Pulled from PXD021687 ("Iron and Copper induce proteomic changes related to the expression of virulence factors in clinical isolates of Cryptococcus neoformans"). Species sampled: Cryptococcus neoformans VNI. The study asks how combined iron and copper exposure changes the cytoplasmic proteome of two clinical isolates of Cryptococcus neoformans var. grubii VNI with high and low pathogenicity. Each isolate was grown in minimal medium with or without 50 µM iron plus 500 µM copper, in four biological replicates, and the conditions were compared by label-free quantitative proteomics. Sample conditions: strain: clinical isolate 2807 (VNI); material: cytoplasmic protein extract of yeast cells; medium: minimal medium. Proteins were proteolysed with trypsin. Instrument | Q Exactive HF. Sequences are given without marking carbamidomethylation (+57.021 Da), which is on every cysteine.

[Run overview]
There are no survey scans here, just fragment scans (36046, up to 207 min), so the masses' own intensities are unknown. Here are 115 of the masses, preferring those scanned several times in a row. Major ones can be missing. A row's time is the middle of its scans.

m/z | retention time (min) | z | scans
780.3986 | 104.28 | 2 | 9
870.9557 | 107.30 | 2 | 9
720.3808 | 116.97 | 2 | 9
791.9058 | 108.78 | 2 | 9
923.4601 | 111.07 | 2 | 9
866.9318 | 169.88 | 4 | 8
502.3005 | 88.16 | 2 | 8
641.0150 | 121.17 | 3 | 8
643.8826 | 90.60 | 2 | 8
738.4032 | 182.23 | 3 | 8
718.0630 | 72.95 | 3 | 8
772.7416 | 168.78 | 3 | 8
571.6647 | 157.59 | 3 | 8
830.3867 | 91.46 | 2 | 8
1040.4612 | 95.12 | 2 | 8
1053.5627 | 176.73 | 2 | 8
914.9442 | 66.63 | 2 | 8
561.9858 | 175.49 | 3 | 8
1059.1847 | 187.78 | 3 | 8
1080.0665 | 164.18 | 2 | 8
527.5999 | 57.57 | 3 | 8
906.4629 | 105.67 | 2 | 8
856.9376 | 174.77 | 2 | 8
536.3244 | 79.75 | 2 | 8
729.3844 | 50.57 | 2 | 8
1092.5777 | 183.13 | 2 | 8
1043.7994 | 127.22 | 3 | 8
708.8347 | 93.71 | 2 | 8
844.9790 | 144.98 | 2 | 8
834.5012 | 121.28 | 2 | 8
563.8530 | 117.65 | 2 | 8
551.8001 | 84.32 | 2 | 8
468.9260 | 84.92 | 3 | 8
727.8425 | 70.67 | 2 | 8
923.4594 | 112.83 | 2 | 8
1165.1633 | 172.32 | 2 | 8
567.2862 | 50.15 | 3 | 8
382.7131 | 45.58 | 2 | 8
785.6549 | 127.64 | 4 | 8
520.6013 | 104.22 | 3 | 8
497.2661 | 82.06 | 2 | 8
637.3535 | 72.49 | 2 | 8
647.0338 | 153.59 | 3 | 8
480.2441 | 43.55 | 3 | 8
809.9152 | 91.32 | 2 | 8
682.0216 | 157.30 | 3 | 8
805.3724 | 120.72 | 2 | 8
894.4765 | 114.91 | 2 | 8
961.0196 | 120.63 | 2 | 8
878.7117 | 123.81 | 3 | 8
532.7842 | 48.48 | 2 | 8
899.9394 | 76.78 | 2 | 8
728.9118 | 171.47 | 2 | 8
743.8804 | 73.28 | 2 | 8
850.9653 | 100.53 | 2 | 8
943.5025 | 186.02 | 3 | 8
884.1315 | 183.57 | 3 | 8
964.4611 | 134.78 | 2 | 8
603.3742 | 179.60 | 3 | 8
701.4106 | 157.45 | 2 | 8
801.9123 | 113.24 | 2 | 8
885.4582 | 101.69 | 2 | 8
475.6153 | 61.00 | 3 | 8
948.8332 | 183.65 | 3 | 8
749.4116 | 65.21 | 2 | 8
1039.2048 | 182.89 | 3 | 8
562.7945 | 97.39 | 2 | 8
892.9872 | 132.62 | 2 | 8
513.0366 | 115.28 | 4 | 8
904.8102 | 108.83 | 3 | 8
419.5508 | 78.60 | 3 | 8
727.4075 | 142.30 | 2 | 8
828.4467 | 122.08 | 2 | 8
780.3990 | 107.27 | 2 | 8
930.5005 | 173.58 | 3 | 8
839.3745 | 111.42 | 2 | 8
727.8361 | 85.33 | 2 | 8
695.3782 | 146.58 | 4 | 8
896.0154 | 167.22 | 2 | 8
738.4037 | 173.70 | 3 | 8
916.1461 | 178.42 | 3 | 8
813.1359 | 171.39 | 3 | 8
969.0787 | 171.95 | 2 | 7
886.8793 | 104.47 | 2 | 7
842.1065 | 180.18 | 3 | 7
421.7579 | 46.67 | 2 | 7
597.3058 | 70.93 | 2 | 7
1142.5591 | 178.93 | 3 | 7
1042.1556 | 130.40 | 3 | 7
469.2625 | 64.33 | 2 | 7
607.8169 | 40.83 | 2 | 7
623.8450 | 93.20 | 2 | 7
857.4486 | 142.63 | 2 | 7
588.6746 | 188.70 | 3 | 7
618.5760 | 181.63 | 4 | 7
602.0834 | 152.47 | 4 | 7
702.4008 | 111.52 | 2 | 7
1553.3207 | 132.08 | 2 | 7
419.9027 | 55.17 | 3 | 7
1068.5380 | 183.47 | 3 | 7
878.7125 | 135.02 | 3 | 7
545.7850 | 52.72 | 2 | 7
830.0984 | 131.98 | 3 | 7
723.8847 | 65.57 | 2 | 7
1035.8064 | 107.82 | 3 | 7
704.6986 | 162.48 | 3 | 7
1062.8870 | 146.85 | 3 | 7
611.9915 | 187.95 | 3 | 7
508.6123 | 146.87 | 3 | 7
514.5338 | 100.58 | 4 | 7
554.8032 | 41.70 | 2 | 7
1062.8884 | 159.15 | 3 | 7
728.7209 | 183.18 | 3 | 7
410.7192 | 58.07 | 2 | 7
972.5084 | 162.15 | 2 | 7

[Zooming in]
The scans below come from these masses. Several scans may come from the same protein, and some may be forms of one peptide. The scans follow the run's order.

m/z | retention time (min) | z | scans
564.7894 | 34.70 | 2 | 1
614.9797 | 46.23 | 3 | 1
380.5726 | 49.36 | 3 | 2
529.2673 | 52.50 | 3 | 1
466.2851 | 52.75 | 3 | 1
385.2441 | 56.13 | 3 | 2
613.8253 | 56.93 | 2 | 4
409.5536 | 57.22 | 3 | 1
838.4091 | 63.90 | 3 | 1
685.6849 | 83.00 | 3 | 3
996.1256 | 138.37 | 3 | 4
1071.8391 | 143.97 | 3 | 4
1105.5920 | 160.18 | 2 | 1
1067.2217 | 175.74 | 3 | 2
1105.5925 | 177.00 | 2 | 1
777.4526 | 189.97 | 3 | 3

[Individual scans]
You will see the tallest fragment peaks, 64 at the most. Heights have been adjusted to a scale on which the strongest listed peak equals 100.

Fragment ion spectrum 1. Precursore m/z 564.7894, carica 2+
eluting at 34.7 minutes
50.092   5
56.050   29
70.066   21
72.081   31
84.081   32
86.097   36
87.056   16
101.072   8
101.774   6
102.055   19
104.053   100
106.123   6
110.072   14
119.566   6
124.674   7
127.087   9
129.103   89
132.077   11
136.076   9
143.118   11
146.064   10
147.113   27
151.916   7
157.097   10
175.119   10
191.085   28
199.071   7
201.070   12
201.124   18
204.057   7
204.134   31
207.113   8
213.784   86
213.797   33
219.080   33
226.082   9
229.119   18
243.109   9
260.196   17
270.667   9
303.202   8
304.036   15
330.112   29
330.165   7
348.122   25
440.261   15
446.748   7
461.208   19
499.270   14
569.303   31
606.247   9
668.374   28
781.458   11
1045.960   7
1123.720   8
Assignments: imm V = 72.081; imm K-17 = 84.081; imm L/I = 86.097; imm E = 102.055; imm M = 104.053; imm H = 110.072; y_1-18 = 129.103; y_1 = 147.113; int VG = 157.097; a_2 = 191.085; b_2-18 = 201.070; int VE-28 = 201.124; y_2 = 204.134; b_2 = 219.080; int VE = 229.119; y_3 = 303.202; b_3-18 = 330.112; int SEL = 330.165; b_3 = 348.122; y_4 = 440.261; y_8-18(2+) = 446.748; b_4 = 461.208; y_9(2+) = 499.270; y_5 = 569.303; y_6 = 668.374; y_7 = 781.458
Proposed sequence: MSELVEHVGK (99%)
From: Ubiquitin-activating enzyme E1 1 (CNAG_00136, J9VE11)

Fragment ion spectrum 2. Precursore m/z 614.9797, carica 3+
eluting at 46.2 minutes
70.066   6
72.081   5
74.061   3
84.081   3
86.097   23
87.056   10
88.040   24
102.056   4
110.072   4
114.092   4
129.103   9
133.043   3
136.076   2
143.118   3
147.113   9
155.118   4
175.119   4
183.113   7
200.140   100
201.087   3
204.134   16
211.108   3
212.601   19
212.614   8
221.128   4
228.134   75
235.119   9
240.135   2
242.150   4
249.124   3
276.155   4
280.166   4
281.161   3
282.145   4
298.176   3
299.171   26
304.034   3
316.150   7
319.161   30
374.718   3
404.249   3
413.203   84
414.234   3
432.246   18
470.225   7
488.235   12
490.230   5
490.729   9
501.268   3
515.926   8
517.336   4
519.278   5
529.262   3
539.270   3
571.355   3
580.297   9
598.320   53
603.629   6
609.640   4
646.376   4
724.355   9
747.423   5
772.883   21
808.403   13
Assignments: imm P = 70.066; y_1(2+) = 74.061; imm K-17 = 84.081; imm L/I = 86.097; a_1 = 87.056; imm E = 102.056; imm H = 110.072; y_1-18 = 129.103; imm Y = 136.076; y_1 = 147.113; a_2 = 200.140; int EA = 201.087; b_2-17 = 211.108; b_2 = 228.134; int PH = 235.119; y_2 = 276.155; b_3-18 = 281.161; b_3-17 = 282.145; b_3 = 299.171; y_3 = 404.249; y_4 = 517.336; y_14(3+) = 539.270; y_5 = 646.376; y_12(2+) = 724.355; y_6 = 747.423; y_13(2+) = 772.883; y_14(2+) = 808.403
Proposed sequence: NLAPHYEEAATELKEK (99%)
From: Protein disulfide-isomerase (CNAG_06240, J9VW50)

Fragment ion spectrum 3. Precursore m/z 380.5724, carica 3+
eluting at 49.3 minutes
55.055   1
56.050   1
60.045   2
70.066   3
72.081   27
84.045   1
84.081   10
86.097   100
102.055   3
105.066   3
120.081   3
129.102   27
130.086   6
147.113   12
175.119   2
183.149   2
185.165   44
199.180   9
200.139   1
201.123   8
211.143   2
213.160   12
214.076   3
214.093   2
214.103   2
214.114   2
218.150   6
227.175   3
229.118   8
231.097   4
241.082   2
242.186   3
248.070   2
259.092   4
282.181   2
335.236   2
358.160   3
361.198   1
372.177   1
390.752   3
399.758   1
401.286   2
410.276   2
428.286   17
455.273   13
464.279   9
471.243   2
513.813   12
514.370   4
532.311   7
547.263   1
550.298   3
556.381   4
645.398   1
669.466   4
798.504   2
Assignments: imm P = 70.066; imm V = 72.081; imm E-18 = 84.045; imm K-17 = 84.081; imm L/I = 86.097; imm E = 102.055; y_1-18 = 129.102; y_1-17 = 130.086; y_1 = 147.113; int PL-28 = 183.149; a_2 = 185.165; y_2-18 = 200.139; y_2-17 = 201.123; int PL = 211.143; b_2 = 213.160; y_2 = 218.150; int VE = 229.118; int EE-28 = 231.097; int EE-18 = 241.082; int LK = 242.186; int EE = 259.092; int PLA = 282.181; y_6(2+) = 335.236; int VEE = 358.160; int EEL = 372.177; y_7-18(2+) = 390.752; y_7(2+) = 399.758; y_4-18 = 410.276; y_4 = 428.286; y_8-18(2+) = 455.273; y_8(2+) = 464.279; b_4 = 471.243; y_9(2+) = 513.813; y_5 = 556.381; y_6 = 669.466; y_7 = 798.504
Proposed sequence: LVEELKPLAK (99%)
From: Protein disulfide-isomerase (CNAG_06240, J9VW50)

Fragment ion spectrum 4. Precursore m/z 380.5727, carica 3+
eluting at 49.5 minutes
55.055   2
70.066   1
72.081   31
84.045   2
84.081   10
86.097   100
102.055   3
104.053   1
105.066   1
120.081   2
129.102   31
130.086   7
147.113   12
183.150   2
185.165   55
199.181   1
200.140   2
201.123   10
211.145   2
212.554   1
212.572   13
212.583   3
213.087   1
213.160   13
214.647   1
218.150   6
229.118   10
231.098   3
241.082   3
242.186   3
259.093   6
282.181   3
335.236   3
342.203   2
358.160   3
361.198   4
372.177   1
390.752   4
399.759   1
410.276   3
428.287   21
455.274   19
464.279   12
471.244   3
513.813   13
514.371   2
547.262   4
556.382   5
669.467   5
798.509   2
The same precursor as scan 3 and at about the same time. Shared peaks include scan 3's y_4, y_5, y_6, y_6(2+), y_7, y_7(2+), y_8(2+) and y_9(2+).
Assignments: imm P = 70.066; imm V = 72.081; imm E-18 = 84.045; imm K-17 = 84.081; imm L/I = 86.097; imm E = 102.055; y_1-18 = 129.102; y_1-17 = 130.086; y_1 = 147.113; int PL-28 = 183.150; a_2 = 185.165; y_2-18 = 200.140; y_2-17 = 201.123; int PL = 211.145; b_2 = 213.160; y_4(2+) = 214.647; y_2 = 218.150; int VE = 229.118; int EE-28 = 231.098; int EE-18 = 241.082; int LK = 242.186; int EE = 259.093; int PLA = 282.181; y_6(2+) = 335.236; b_3 = 342.203; int VEE = 358.160; int EEL = 372.177; y_7-18(2+) = 390.752; y_7(2+) = 399.759; y_4-18 = 410.276; y_4 = 428.287; y_8-18(2+) = 455.274; y_8(2+) = 464.279; b_4 = 471.244; y_9(2+) = 513.813; y_5 = 556.382; y_6 = 669.467; y_7 = 798.509
Proposed sequence: LVEELKPLAK (99%)
From: Protein disulfide-isomerase (CNAG_06240, J9VW50)

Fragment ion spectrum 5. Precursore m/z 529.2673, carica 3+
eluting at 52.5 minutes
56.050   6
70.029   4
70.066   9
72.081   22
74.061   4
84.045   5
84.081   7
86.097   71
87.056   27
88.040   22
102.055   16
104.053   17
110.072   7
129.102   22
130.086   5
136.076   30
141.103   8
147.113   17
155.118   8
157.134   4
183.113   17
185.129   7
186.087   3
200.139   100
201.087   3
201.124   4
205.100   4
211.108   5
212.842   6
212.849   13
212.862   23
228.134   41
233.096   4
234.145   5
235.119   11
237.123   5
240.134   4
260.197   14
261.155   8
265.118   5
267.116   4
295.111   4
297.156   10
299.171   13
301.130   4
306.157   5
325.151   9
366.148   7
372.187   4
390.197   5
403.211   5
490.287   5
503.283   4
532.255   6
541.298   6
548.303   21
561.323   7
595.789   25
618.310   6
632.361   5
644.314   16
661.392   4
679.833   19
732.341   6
Compared with scan 2, this peptide measures about 257.14 Da lighter. Shared peaks include scan 2's b_2, b_3, y_1 and y_1(2+). Moved by the same mass, divided by the ion's charge: that scan's y_4 to 260.197 (y_2 here), y_6 to 490.287 (y_4 here), y_12(2+) to 595.789 (y_10(2+) here), y_13(2+) to 644.314 (y_11(2+) here), y_14(2+) to 679.833 (y_12(2+) here).
Assignments: imm P = 70.066; y_1(2+) = 74.061; imm E-18 = 84.045; imm K-17 = 84.081; imm L/I = 86.097; a_1 = 87.056; imm E = 102.055; imm H = 110.072; y_1-18 = 129.102; y_1-17 = 130.086; imm Y = 136.076; y_1 = 147.113; int LA-28 = 157.134; int LA = 185.129; a_2 = 200.139; int EA = 201.087; b_2-17 = 211.108; b_2 = 228.134; int PH = 235.119; y_2 = 260.197; b_3 = 299.171; int HY = 301.130; int APH = 306.157; y_4 = 490.287; y_5 = 561.323; y_10(2+) = 595.789; y_6 = 632.361; y_11(2+) = 644.314; y_12(2+) = 679.833
Proposed sequence: NLAPHYEEAATELK (99%)
From: Protein disulfide-isomerase (CNAG_06240, J9VW50)

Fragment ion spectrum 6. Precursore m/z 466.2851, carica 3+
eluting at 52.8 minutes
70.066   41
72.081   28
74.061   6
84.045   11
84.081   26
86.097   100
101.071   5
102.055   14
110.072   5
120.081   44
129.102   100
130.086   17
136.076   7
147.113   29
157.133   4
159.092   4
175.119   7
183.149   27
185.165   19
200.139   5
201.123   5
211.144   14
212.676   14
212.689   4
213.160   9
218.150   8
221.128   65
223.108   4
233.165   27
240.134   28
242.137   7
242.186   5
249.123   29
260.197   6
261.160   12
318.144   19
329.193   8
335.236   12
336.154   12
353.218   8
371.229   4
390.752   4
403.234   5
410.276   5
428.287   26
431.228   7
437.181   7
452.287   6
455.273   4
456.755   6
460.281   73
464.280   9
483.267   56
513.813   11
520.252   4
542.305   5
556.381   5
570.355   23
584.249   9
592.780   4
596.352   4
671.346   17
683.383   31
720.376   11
Compared with scan 4, the neutral mass is about 257.14 Da heavier. Shared peaks include scan 4's y_1, y_2, y_4, y_5, y_6(2+), y_8(2+) and y_9(2+).
Assignments: imm P = 70.066; imm V = 72.081; y_1(2+) = 74.061; imm E-18 = 84.045; imm K-17 = 84.081; imm L/I = 86.097; a_1 = 102.055; y_1-18 = 129.102; y_1-17 = 130.086; y_1 = 147.113; int PL-28 = 183.149; int LV-28 = 185.165; y_2-18 = 200.139; y_2-17 = 201.123; int PL = 211.144; int LV = 213.160; y_2 = 218.150; b_2-18 = 240.134; int KL = 242.186; y_6(2+) = 335.236; b_3-18 = 353.218; b_3 = 371.229; y_7-18(2+) = 390.752; y_4-18 = 410.276; y_4 = 428.287; b_4-18 = 452.287; y_8-18(2+) = 455.273; precursor-18(3+) = 460.281; y_8(2+) = 464.280; y_9(2+) = 513.813; y_5 = 556.381; y_10(2+) = 570.355
Proposed sequence: EKLVEELKPLAK (99%)
From: Protein disulfide-isomerase (CNAG_06240, J9VW50)

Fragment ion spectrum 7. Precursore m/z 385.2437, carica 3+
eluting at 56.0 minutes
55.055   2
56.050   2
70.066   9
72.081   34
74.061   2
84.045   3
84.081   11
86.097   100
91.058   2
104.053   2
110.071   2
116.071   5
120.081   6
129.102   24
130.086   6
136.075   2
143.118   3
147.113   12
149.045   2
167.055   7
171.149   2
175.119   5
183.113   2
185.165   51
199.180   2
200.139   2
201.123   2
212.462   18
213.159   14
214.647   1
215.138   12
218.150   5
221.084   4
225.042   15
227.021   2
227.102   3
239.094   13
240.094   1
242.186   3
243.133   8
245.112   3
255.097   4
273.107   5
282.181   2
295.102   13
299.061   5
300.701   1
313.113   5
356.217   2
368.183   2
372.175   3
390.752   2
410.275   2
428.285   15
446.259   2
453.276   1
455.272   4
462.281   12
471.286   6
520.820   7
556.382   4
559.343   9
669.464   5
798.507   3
Against scan 4, this peptide measures about 14.01 Da heavier. The peaks in common include scan 4's b_2, y_1, y_2, y_4, y_4(2+), y_5, y_6 and y_7. Shifted by that mass, divided by the ion's charge: scan 4's b_3 to 356.217, y_8(2+) to 471.286, y_9(2+) to 520.820.
Assignments: imm P = 70.066; imm V = 72.081; y_1(2+) = 74.061; imm E-18 = 84.045; imm K-17 = 84.081; imm L/I = 86.097; y_1-18 = 129.102; y_1-17 = 130.086; y_1 = 147.113; a_2 = 185.165; y_2-18 = 200.139; y_2-17 = 201.123; b_2 = 213.159; y_4(2+) = 214.647; int VE[+14.0157]-28 = 215.138; y_2 = 218.150; int LK = 242.186; int VE[+14.0157] = 243.133; int E[+14.0157]E-28 = 245.112; int E[+14.0157]E-18 = 255.097; int E[+14.0157]E = 273.107; int PLA = 282.181; b_3 = 356.217; int VE[+14.0157]E = 372.175; y_7-18(2+) = 390.752; y_4-18 = 410.275; y_4 = 428.285; y_8-18(2+) = 462.281; y_8(2+) = 471.286; y_9(2+) = 520.820; y_5 = 556.382; y_6 = 669.464; y_7 = 798.507
Proposed sequence: LVE[+14.0157]ELKPLAK (90%)
From: Protein disulfide-isomerase (CNAG_06240, J9VW50)

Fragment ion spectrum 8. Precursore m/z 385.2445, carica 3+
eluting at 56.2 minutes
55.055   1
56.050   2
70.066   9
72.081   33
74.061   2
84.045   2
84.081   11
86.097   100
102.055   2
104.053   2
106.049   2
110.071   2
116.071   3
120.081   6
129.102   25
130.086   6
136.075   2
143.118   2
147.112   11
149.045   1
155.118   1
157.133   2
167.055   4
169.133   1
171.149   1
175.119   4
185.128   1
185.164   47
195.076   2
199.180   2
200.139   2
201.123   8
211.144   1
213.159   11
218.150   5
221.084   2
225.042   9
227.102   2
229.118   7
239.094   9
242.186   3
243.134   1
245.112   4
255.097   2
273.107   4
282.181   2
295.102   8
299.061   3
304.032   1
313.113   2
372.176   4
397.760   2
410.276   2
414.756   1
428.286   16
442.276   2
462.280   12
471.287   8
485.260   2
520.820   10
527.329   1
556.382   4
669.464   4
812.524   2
The same precursor as scan 7 and at about the same time. A modification may sit on another residue here, which would move the fragments between the two sites. Shared peaks include scan 7's y_1, y_1(2+), y_2, y_4, y_5, y_6, y_8(2+) and y_9(2+).
Assignments: imm P = 70.066; imm V = 72.081; y_1(2+) = 74.061; imm E-18 = 84.045; imm K-17 = 84.081; imm L/I = 86.097; imm E = 102.055; y_1-18 = 129.102; y_1-17 = 130.086; y_1 = 147.112; int LA-28 = 157.133; int LA = 185.128; a_2 = 185.164; y_2-18 = 200.139; y_2-17 = 201.123; int PL = 211.144; b_2 = 213.159; y_2 = 218.150; int VE = 229.118; int LK = 242.186; int EE[+14.0157]-28 = 245.112; int EE[+14.0157]-18 = 255.097; int EE[+14.0157] = 273.107; int PLA = 282.181; int VEE[+14.0157] = 372.176; y_7-18(2+) = 397.760; y_4-18 = 410.276; y_4 = 428.286; y_8-18(2+) = 462.280; y_8(2+) = 471.287; b_4 = 485.260; y_9(2+) = 520.820; y_5 = 556.382; y_6 = 669.464; y_7 = 812.524
Proposed sequence: LVEE[+14.0157]LKPLAK (80%); LVE[+14.0157]ELKPLAK (10%)
From: Protein disulfide-isomerase (CNAG_06240, J9VW50)

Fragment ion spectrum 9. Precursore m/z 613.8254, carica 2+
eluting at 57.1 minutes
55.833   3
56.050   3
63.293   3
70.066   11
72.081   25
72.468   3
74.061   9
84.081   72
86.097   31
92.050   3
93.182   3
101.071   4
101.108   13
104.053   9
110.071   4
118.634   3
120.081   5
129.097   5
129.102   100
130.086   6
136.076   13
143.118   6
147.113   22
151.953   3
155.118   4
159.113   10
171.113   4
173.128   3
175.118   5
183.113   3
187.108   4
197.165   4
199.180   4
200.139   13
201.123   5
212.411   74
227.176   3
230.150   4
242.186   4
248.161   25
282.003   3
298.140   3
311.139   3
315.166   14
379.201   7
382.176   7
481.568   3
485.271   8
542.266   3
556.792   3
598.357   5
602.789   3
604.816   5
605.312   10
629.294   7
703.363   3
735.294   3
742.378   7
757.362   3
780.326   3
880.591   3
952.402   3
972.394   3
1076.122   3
Assignments: imm T = 74.061; imm K-17 = 84.081; imm L/I = 86.097; a_1 = 101.108; imm M = 104.053; y_1-18 = 129.102; y_1-17 = 130.086; imm Y = 136.076; y_1 = 147.113; b_2-17 = 183.113; b_2 = 200.139; y_2-18 = 230.150; y_2 = 248.161; b_3-17 = 298.140; b_3 = 315.166; y_3 = 379.201; b_5 = 485.271; y_4 = 542.266; b_6 = 598.357; precursor-18(2+) = 604.816; precursor-17(2+) = 605.312; y_5 = 629.294; y_6 = 742.378
Proposed sequence: KADGIISYMTK (99%)
From: Protein disulfide-isomerase (CNAG_06240, J9VW50)

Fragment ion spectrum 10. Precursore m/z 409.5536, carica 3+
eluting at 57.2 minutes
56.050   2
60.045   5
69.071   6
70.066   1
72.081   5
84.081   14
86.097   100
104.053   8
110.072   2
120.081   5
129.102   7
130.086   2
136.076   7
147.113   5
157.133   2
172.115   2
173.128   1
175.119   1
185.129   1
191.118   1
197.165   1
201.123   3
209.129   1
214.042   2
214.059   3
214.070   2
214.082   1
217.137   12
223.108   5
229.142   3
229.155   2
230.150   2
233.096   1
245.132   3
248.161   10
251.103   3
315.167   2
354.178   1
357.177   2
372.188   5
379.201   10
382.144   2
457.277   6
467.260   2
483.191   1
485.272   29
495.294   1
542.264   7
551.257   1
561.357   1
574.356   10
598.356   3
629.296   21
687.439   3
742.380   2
Same neutral mass as scan 9, in a different charge state and at about the same time. Recurring here: scan 9's b_5, b_6, y_1, y_2, y_3, y_4, y_5 and y_6.
Assignments: imm S = 60.045; imm K-17 = 84.081; imm L/I = 86.097; imm M = 104.053; y_1-18 = 129.102; y_1-17 = 130.086; imm Y = 136.076; y_1 = 147.113; int IS-28 = 173.128; int IS = 201.123; int SY-28 = 223.108; y_2-18 = 230.150; int MT = 233.096; y_2 = 248.161; int SY = 251.103; b_3 = 315.167; b_4-18 = 354.178; int ADGI = 357.177; b_4 = 372.188; y_3 = 379.201; int SYM = 382.144; a_5 = 457.277; b_5-18 = 467.260; int SYMT = 483.191; b_5 = 485.272; y_4 = 542.264; b_6 = 598.356; y_5 = 629.296; y_6 = 742.380
Proposed sequence: KADGIISYMTK (99%)
From: Protein disulfide-isomerase (CNAG_06240, J9VW50)

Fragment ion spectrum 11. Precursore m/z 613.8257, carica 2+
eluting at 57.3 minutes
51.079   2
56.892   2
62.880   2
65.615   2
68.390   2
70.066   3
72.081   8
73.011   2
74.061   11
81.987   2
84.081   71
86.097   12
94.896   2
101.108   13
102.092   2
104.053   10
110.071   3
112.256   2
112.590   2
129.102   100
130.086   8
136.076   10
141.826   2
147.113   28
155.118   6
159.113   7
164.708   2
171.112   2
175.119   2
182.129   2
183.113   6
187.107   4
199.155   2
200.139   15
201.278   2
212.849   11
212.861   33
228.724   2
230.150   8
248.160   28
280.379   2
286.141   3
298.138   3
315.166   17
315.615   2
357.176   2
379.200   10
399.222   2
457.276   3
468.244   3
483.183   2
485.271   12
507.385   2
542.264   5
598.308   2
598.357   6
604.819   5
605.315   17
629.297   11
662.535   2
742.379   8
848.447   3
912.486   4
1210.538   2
Same precursor as scan 9 and at about the same time. Recurring here: scan 9's b_5, b_6, y_1, y_2, y_3, y_4, y_5 and y_6.
Assignments: imm T = 74.061; imm K-17 = 84.081; imm L/I = 86.097; a_1 = 101.108; imm M = 104.053; y_1-18 = 129.102; y_1-17 = 130.086; imm Y = 136.076; y_1 = 147.113; int GI = 171.112; b_2-18 = 182.129; b_2-17 = 183.113; b_2 = 200.139; y_2-18 = 230.150; y_2 = 248.160; int DGI = 286.141; b_3-17 = 298.138; b_3 = 315.166; int ADGI = 357.176; y_3 = 379.200; int DGII = 399.222; a_5 = 457.276; b_5-17 = 468.244; b_5 = 485.271; y_4 = 542.264; b_6 = 598.357; precursor-18(2+) = 604.819; precursor-17(2+) = 605.315; y_5 = 629.297; y_6 = 742.379; b_8 = 848.447; y_8 = 912.486
Proposed sequence: KADGIISYMTK (99%)
From: Protein disulfide-isomerase (CNAG_06240, J9VW50)

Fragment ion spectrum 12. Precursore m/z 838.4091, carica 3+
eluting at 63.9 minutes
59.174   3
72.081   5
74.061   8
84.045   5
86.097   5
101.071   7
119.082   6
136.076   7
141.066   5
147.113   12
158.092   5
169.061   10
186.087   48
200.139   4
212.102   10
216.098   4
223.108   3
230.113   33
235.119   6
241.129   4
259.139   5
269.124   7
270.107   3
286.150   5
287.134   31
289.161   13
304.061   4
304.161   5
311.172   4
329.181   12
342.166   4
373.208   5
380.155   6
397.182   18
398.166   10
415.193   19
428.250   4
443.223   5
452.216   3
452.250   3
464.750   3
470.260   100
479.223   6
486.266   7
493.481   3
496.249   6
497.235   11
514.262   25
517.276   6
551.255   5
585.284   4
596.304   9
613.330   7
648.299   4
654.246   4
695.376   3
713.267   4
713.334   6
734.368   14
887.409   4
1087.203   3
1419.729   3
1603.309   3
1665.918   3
Assignments: imm V = 72.081; y_1(2+) = 74.061; imm E-18 = 84.045; imm L/I = 86.097; imm Q = 101.071; imm Y = 136.076; y_1 = 147.113; a_2 = 158.092; b_2-17 = 169.061; b_2 = 186.087; int TQ-18 = 212.102; int NT = 216.098; int TQ = 230.113; int PH = 235.119; a_3 = 259.139; b_3-18 = 269.124; b_3-17 = 270.107; b_3 = 287.134; int TQV-18 = 311.172; int TQV = 329.181; y_3 = 373.208; b_4-18 = 397.182; b_4-17 = 398.166; b_4 = 415.193; int TQVV = 428.250; int NTQV = 443.223; y_4-18 = 452.250; b_9-18(2+) = 464.750; y_4 = 470.260; a_5 = 486.266; b_5-18 = 496.249; b_5-17 = 497.235; b_5 = 514.262; y_5 = 585.284; b_6-17 = 596.304; b_6 = 613.330; b_7-17 = 695.376; y_8 = 887.409
Proposed sequence: ANTQVVVPHLTESYSSSQDPPEK (99%)
From: Ubiquitin-activating enzyme E1 1 (CNAG_00136, J9VE11)

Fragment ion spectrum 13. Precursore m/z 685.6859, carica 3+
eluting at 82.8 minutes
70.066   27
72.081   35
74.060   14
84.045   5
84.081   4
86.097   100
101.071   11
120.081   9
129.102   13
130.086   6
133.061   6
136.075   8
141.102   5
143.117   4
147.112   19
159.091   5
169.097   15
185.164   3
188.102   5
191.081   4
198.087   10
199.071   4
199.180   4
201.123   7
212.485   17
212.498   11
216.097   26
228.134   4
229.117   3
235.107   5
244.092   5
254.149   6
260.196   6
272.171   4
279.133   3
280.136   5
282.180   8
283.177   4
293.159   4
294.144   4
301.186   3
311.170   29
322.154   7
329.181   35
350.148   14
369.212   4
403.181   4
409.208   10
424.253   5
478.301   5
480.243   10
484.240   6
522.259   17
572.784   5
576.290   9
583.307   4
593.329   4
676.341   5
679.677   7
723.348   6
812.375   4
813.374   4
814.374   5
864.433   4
Assignments: imm P = 70.066; imm V = 72.081; y_1(2+) = 74.060; imm E-18 = 84.045; imm K-17 = 84.081; imm L/I = 86.097; a_1 = 101.071; imm F = 120.081; y_1-18 = 129.102; y_1-17 = 130.086; int PA-28 = 141.102; y_1 = 147.112; int PA = 169.097; a_2 = 188.102; b_2-18 = 198.087; b_2-17 = 199.071; int SL = 201.123; b_2 = 216.097; y_2 = 260.196; int LPA = 282.180; a_3 = 301.186; b_3-18 = 311.170; b_3 = 329.181; int SLPA = 369.212; int SDVT = 403.181; y_7(2+) = 409.208; y_4 = 478.301; b_5-17 = 480.243; int PAISD = 484.240; y_9(2+) = 522.259; y_10(2+) = 572.784; y_16(3+) = 576.290; int PAISDV = 583.307; y_5 = 593.329; precursor-18(3+) = 679.677; y_13(2+) = 723.348
Proposed sequence: QSLPAISDVTPESHDAFIK (99%)
From: Protein disulfide-isomerase (CNAG_06240, J9VW50)

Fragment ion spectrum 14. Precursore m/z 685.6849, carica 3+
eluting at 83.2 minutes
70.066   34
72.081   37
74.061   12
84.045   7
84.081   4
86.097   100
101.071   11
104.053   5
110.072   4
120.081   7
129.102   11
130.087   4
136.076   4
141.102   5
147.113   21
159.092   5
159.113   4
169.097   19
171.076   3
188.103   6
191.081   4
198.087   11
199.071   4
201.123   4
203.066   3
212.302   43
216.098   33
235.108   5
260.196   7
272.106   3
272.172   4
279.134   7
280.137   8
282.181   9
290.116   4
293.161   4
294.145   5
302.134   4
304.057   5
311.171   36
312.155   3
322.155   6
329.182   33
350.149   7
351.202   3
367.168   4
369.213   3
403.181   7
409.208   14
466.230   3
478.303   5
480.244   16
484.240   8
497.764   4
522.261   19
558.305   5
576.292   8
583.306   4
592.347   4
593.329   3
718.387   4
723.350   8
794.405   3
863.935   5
Same precursor as scan 13 and at about the same time. The peaks in common include scan 13's y_1, y_1(2+), y_2, y_4, y_5, y_9(2+), y_13(2+) and y_16(3+).
Assignments: imm P = 70.066; imm V = 72.081; y_1(2+) = 74.061; imm E-18 = 84.045; imm K-17 = 84.081; imm L/I = 86.097; a_1 = 101.071; imm H = 110.072; imm F = 120.081; y_1-18 = 129.102; y_1-17 = 130.087; int PA-28 = 141.102; y_1 = 147.113; int PA = 169.097; a_2 = 188.103; b_2-18 = 198.087; b_2-17 = 199.071; int SL = 201.123; int SD = 203.066; b_2 = 216.098; y_2 = 260.196; int LPA = 282.181; int SDV = 302.134; b_3-18 = 311.171; b_3-17 = 312.155; b_3 = 329.182; int SLPA = 369.213; int SDVT = 403.181; y_4 = 478.303; b_5-17 = 480.244; int PAISD = 484.240; y_9(2+) = 522.261; y_16(3+) = 576.292; int PAISDV = 583.306; b_6-18 = 592.347; y_5 = 593.329; y_13(2+) = 723.350; b_8-18 = 794.405; y_16(2+) = 863.935
Proposed sequence: QSLPAISDVTPESHDAFIK (99%)
From: Protein disulfide-isomerase (CNAG_06240, J9VW50)

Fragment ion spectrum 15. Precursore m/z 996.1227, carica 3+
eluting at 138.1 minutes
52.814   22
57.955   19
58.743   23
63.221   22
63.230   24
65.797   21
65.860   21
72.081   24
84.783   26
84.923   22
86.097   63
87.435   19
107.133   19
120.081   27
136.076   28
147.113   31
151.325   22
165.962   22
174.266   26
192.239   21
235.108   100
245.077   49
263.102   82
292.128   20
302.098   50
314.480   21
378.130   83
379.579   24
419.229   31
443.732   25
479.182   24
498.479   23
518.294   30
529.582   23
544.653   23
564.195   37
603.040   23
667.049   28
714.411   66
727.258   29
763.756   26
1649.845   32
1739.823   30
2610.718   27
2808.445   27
Assignments: imm V = 72.081; imm L/I = 86.097; imm F = 120.081; imm Y = 136.076; y_1 = 147.113; a_2 = 235.108; b_2 = 263.102; int GYA = 292.128; int DEG = 302.098; b_3 = 378.130; b_5 = 564.195; b_6 = 727.258
Proposed sequence: DFDEGYAVFPSGEIAHADVDELSEFVK (60%)
From: Protein disulfide-isomerase (CNAG_06240, J9VW50), if the peptide is right

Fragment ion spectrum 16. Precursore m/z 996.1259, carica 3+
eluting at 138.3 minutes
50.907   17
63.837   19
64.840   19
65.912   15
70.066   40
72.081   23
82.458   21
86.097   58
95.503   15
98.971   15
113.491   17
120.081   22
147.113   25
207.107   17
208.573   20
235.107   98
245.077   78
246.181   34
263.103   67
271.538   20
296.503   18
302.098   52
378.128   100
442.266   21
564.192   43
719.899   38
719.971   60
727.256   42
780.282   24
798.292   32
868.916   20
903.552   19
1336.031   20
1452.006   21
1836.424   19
Assignments: imm P = 70.066; imm V = 72.081; imm L/I = 86.097; imm F = 120.081; y_1 = 147.113; a_2 = 235.107; int DE = 245.077; y_2 = 246.181; b_2 = 263.103; int DEG = 302.098; b_3 = 378.128; b_5 = 564.192; b_6 = 727.256; b_7-18 = 780.282; b_7 = 798.292
Proposed sequence: DFDEGYAVFPSGEIAHADVDELSEFVK (90%)
From: Protein disulfide-isomerase (CNAG_06240, J9VW50)

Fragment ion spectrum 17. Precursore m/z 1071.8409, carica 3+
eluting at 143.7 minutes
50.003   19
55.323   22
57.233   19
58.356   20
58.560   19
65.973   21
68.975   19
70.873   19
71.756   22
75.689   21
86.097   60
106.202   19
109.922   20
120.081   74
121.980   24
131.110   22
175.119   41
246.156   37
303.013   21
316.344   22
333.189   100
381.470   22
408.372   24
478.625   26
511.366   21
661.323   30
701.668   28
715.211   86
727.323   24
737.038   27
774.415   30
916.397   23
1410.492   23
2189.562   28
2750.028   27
Assignments: imm L/I = 86.097; imm F = 120.081; y_1 = 175.119; y_2 = 246.156; y_3 = 333.189; y_6 = 661.323; b_7 = 727.323; y_7 = 774.415
Proposed sequence: VGPETENVYGDEFFANIDGVTNALDNVSAR (60%)
From: Ubiquitin-activating enzyme E1 1 (CNAG_00136, J9VE11), if the peptide is right

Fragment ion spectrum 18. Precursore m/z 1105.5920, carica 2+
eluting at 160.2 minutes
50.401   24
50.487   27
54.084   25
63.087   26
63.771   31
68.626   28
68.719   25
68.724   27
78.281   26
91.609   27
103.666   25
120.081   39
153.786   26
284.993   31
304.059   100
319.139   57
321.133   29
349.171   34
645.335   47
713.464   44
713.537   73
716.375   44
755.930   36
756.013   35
Assignments: imm F = 120.081; b_3 = 319.139; b_6 = 645.335; b_7 = 716.375
Proposed sequence: NGFVNLALPFFGFSEPIAAAK (60%)
From: Ubiquitin-activating enzyme E1 1 (CNAG_00136, J9VE11), if the peptide is right

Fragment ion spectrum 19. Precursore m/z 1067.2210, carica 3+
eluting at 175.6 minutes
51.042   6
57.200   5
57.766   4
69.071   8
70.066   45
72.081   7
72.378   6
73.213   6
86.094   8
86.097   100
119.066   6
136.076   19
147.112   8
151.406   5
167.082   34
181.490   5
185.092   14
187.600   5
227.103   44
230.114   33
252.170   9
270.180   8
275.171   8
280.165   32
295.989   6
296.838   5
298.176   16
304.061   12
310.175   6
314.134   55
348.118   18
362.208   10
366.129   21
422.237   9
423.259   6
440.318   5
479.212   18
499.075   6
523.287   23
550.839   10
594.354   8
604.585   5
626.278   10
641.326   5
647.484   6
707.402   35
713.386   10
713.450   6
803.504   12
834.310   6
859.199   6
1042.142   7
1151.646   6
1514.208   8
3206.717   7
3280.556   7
Assignments: imm P = 70.066; imm V = 72.081; imm L/I = 86.097; imm Y = 136.076; y_1 = 147.112; int PS-18 = 167.082; int PS = 185.092; int PE = 227.103; int LPS-18 = 280.165; int LPS = 298.176; y_2 = 310.175; int PES = 314.134; b_3-18 = 348.118; b_3 = 366.129; y_3 = 423.259; b_4 = 479.212; y_10(2+) = 550.839; y_11(2+) = 594.354; b_5 = 626.278; y_13(2+) = 707.402; y_7 = 803.504
Proposed sequence: DSYLFGQYLSSDLPSIPESPSLPAIVLYK (90%)
From: Protein disulfide-isomerase (CNAG_06240, J9VW50)

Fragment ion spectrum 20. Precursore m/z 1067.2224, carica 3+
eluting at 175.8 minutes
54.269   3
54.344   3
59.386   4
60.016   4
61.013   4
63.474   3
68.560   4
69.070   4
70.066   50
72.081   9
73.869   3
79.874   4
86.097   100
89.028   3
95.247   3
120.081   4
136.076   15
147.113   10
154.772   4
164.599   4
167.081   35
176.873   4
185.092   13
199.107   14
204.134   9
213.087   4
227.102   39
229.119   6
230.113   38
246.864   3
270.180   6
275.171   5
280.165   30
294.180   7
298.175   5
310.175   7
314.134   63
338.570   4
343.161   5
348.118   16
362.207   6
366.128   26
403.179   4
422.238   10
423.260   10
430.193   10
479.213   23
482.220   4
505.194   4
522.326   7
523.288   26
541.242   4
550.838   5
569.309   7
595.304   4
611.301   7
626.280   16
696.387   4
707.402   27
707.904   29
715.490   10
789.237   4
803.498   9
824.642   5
The same precursor as scan 19 and at about the same time. The peaks in common include scan 19's b_4, b_5, y_1, y_2, y_3, y_7, y_10(2+) and y_13(2+).
Assignments: imm P = 70.066; imm V = 72.081; imm L/I = 86.097; imm F = 120.081; imm Y = 136.076; y_1 = 147.113; int PS-18 = 167.081; int PS = 185.092; int PE-28 = 199.107; int PE = 227.102; int DL = 229.119; int LPS-18 = 280.165; int LPS = 298.175; y_2 = 310.175; int PES = 314.134; b_3-18 = 348.118; b_3 = 366.128; int LSSD = 403.179; y_3 = 423.260; b_4 = 479.213; y_4 = 522.326; y_10(2+) = 550.838; int PSIPES = 611.301; b_5 = 626.280; y_13(2+) = 707.402; y_13(2+) isotope = 707.904; y_7 = 803.498
Proposed sequence: DSYLFGQYLSSDLPSIPESPSLPAIVLYK (90%)
From: Protein disulfide-isomerase (CNAG_06240, J9VW50)

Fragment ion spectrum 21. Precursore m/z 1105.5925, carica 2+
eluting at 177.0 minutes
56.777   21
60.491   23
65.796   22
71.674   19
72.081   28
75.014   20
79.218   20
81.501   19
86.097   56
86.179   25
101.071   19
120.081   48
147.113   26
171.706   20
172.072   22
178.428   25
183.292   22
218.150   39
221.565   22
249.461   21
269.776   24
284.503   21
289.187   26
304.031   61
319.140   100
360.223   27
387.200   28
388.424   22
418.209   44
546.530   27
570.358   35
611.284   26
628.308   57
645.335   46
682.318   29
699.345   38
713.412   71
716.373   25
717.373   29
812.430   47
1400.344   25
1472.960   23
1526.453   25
Assignments: imm V = 72.081; imm L/I = 86.097; imm F = 120.081; y_1 = 147.113; b_2 = 172.072; y_2 = 218.150; y_3 = 289.187; b_3 = 319.140; y_4 = 360.223; b_4 = 418.209; y_6 = 570.358; b_6-17 = 628.308; b_6 = 645.335; b_7-17 = 699.345; b_7 = 716.373; b_8-17 = 812.430
Proposed sequence: NGFVNLALPFFGFSEPIAAAK (90%)
From: Ubiquitin-activating enzyme E1 1 (CNAG_00136, J9VE11)

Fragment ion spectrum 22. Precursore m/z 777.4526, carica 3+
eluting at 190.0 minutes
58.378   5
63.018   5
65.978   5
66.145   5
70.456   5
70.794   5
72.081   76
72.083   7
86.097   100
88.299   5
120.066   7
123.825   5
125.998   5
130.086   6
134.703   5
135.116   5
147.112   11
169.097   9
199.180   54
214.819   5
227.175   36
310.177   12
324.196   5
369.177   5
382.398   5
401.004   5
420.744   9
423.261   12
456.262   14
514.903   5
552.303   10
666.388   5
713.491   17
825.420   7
Assignments: imm V = 72.081; imm L/I = 86.097; y_1-17 = 130.086; y_1 = 147.112; int PA = 169.097; a_2 = 199.180; b_2 = 227.175; y_2 = 310.177; y_5-18(2+) = 324.196; y_3 = 423.261; y_4 = 552.303; y_6 = 825.420
Proposed sequence: IIPAIATTTALAVGLVCLELYK (90%)
From: Ubiquitin-activating enzyme E1 1 (CNAG_00136, J9VE11)

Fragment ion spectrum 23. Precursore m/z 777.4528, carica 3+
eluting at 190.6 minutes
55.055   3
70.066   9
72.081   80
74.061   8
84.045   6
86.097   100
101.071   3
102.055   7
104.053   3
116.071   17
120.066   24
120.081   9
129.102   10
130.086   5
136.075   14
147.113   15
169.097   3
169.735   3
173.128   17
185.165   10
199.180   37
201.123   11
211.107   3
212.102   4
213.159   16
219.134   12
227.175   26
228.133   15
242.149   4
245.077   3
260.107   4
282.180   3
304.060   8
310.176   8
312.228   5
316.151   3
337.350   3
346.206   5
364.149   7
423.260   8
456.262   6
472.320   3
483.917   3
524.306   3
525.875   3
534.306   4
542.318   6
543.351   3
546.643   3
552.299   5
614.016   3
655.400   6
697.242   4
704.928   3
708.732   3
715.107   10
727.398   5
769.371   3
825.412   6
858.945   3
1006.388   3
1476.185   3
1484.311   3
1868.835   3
Same precursor as scan 22. The peaks in common include that scan's b_2, y_1, y_2, y_3, y_4 and y_6.
Assignments: imm P = 70.066; imm V = 72.081; y_1(2+) = 74.061; imm E-18 = 84.045; imm L/I = 86.097; imm E = 102.055; y_1-18 = 129.102; y_1-17 = 130.086; imm Y = 136.075; y_1 = 147.113; int PA = 169.097; int LV-28 = 185.165; a_2 = 199.180; int LV = 213.159; b_2 = 227.175; int AVG = 228.133; int VC = 260.107; int IPA = 282.180; y_2 = 310.176; y_3 = 423.260; y_4 = 552.299; y_6 = 825.412
Proposed sequence: IIPAIATTTALAVGLVCLELYK (90%)
From: Ubiquitin-activating enzyme E1 1 (CNAG_00136, J9VE11)

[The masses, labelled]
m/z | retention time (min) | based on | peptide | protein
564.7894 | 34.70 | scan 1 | MSELVEHVGK | Ubiquitin-activating enzyme E1 1 (J9VE11)
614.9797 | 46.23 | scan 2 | NLAPHYEEAATELKEK | Protein disulfide-isomerase (J9VW50)
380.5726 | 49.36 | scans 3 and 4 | LVEELKPLAK | Protein disulfide-isomerase (J9VW50)
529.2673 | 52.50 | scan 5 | NLAPHYEEAATELK | Protein disulfide-isomerase (J9VW50)
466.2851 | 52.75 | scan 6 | EKLVEELKPLAK | Protein disulfide-isomerase (J9VW50)
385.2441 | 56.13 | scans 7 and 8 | LVE[+14.0157]ELKPLAK | Protein disulfide-isomerase (J9VW50)
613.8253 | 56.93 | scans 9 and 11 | KADGIISYMTK | Protein disulfide-isomerase (J9VW50)
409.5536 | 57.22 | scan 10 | KADGIISYMTK | Protein disulfide-isomerase (J9VW50)
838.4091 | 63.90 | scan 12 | ANTQVVVPHLTESYSSSQDPPEK | Ubiquitin-activating enzyme E1 1 (J9VE11)
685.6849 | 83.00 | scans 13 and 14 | QSLPAISDVTPESHDAFIK | Protein disulfide-isomerase (J9VW50)
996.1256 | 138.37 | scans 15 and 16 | DFDEGYAVFPSGEIAHADVDELSEFVK | Protein disulfide-isomerase (J9VW50)
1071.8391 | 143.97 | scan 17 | VGPETENVYGDEFFANIDGVTNALDNVSAR (uncertain) | Ubiquitin-activating enzyme E1 1 (J9VE11), if the peptide is right
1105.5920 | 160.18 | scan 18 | NGFVNLALPFFGFSEPIAAAK (uncertain) | Ubiquitin-activating enzyme E1 1 (J9VE11), if the peptide is right
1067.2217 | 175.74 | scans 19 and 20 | DSYLFGQYLSSDLPSIPESPSLPAIVLYK | Protein disulfide-isomerase (J9VW50)
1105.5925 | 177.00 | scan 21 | NGFVNLALPFFGFSEPIAAAK | Ubiquitin-activating enzyme E1 1 (J9VE11)
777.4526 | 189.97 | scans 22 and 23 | IIPAIATTTALAVGLVCLELYK | Ubiquitin-activating enzyme E1 1 (J9VE11)

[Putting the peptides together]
- Scans 1, 12, 21, 22 and 23: 4 peptides of Ubiquitin-activating enzyme E1 1 (CNAG_00136, J9VE11). These scans cover residues 570-592, 854-875, 888-908 and 973-982 of its 1015 residues. Scans 17 and 18 may belong here too.
- Scans 2, 3, 4, 5, 6, 7, 8, 9, 10, 11, 13, 14, 16, 19 and 20: 8 peptides of Protein disulfide-isomerase (CNAG_06240, J9VW50). These scans cover residues 58-73, 116-145, 174-229 and 268-279 of its 492 residues. Scan 15 may belong here too.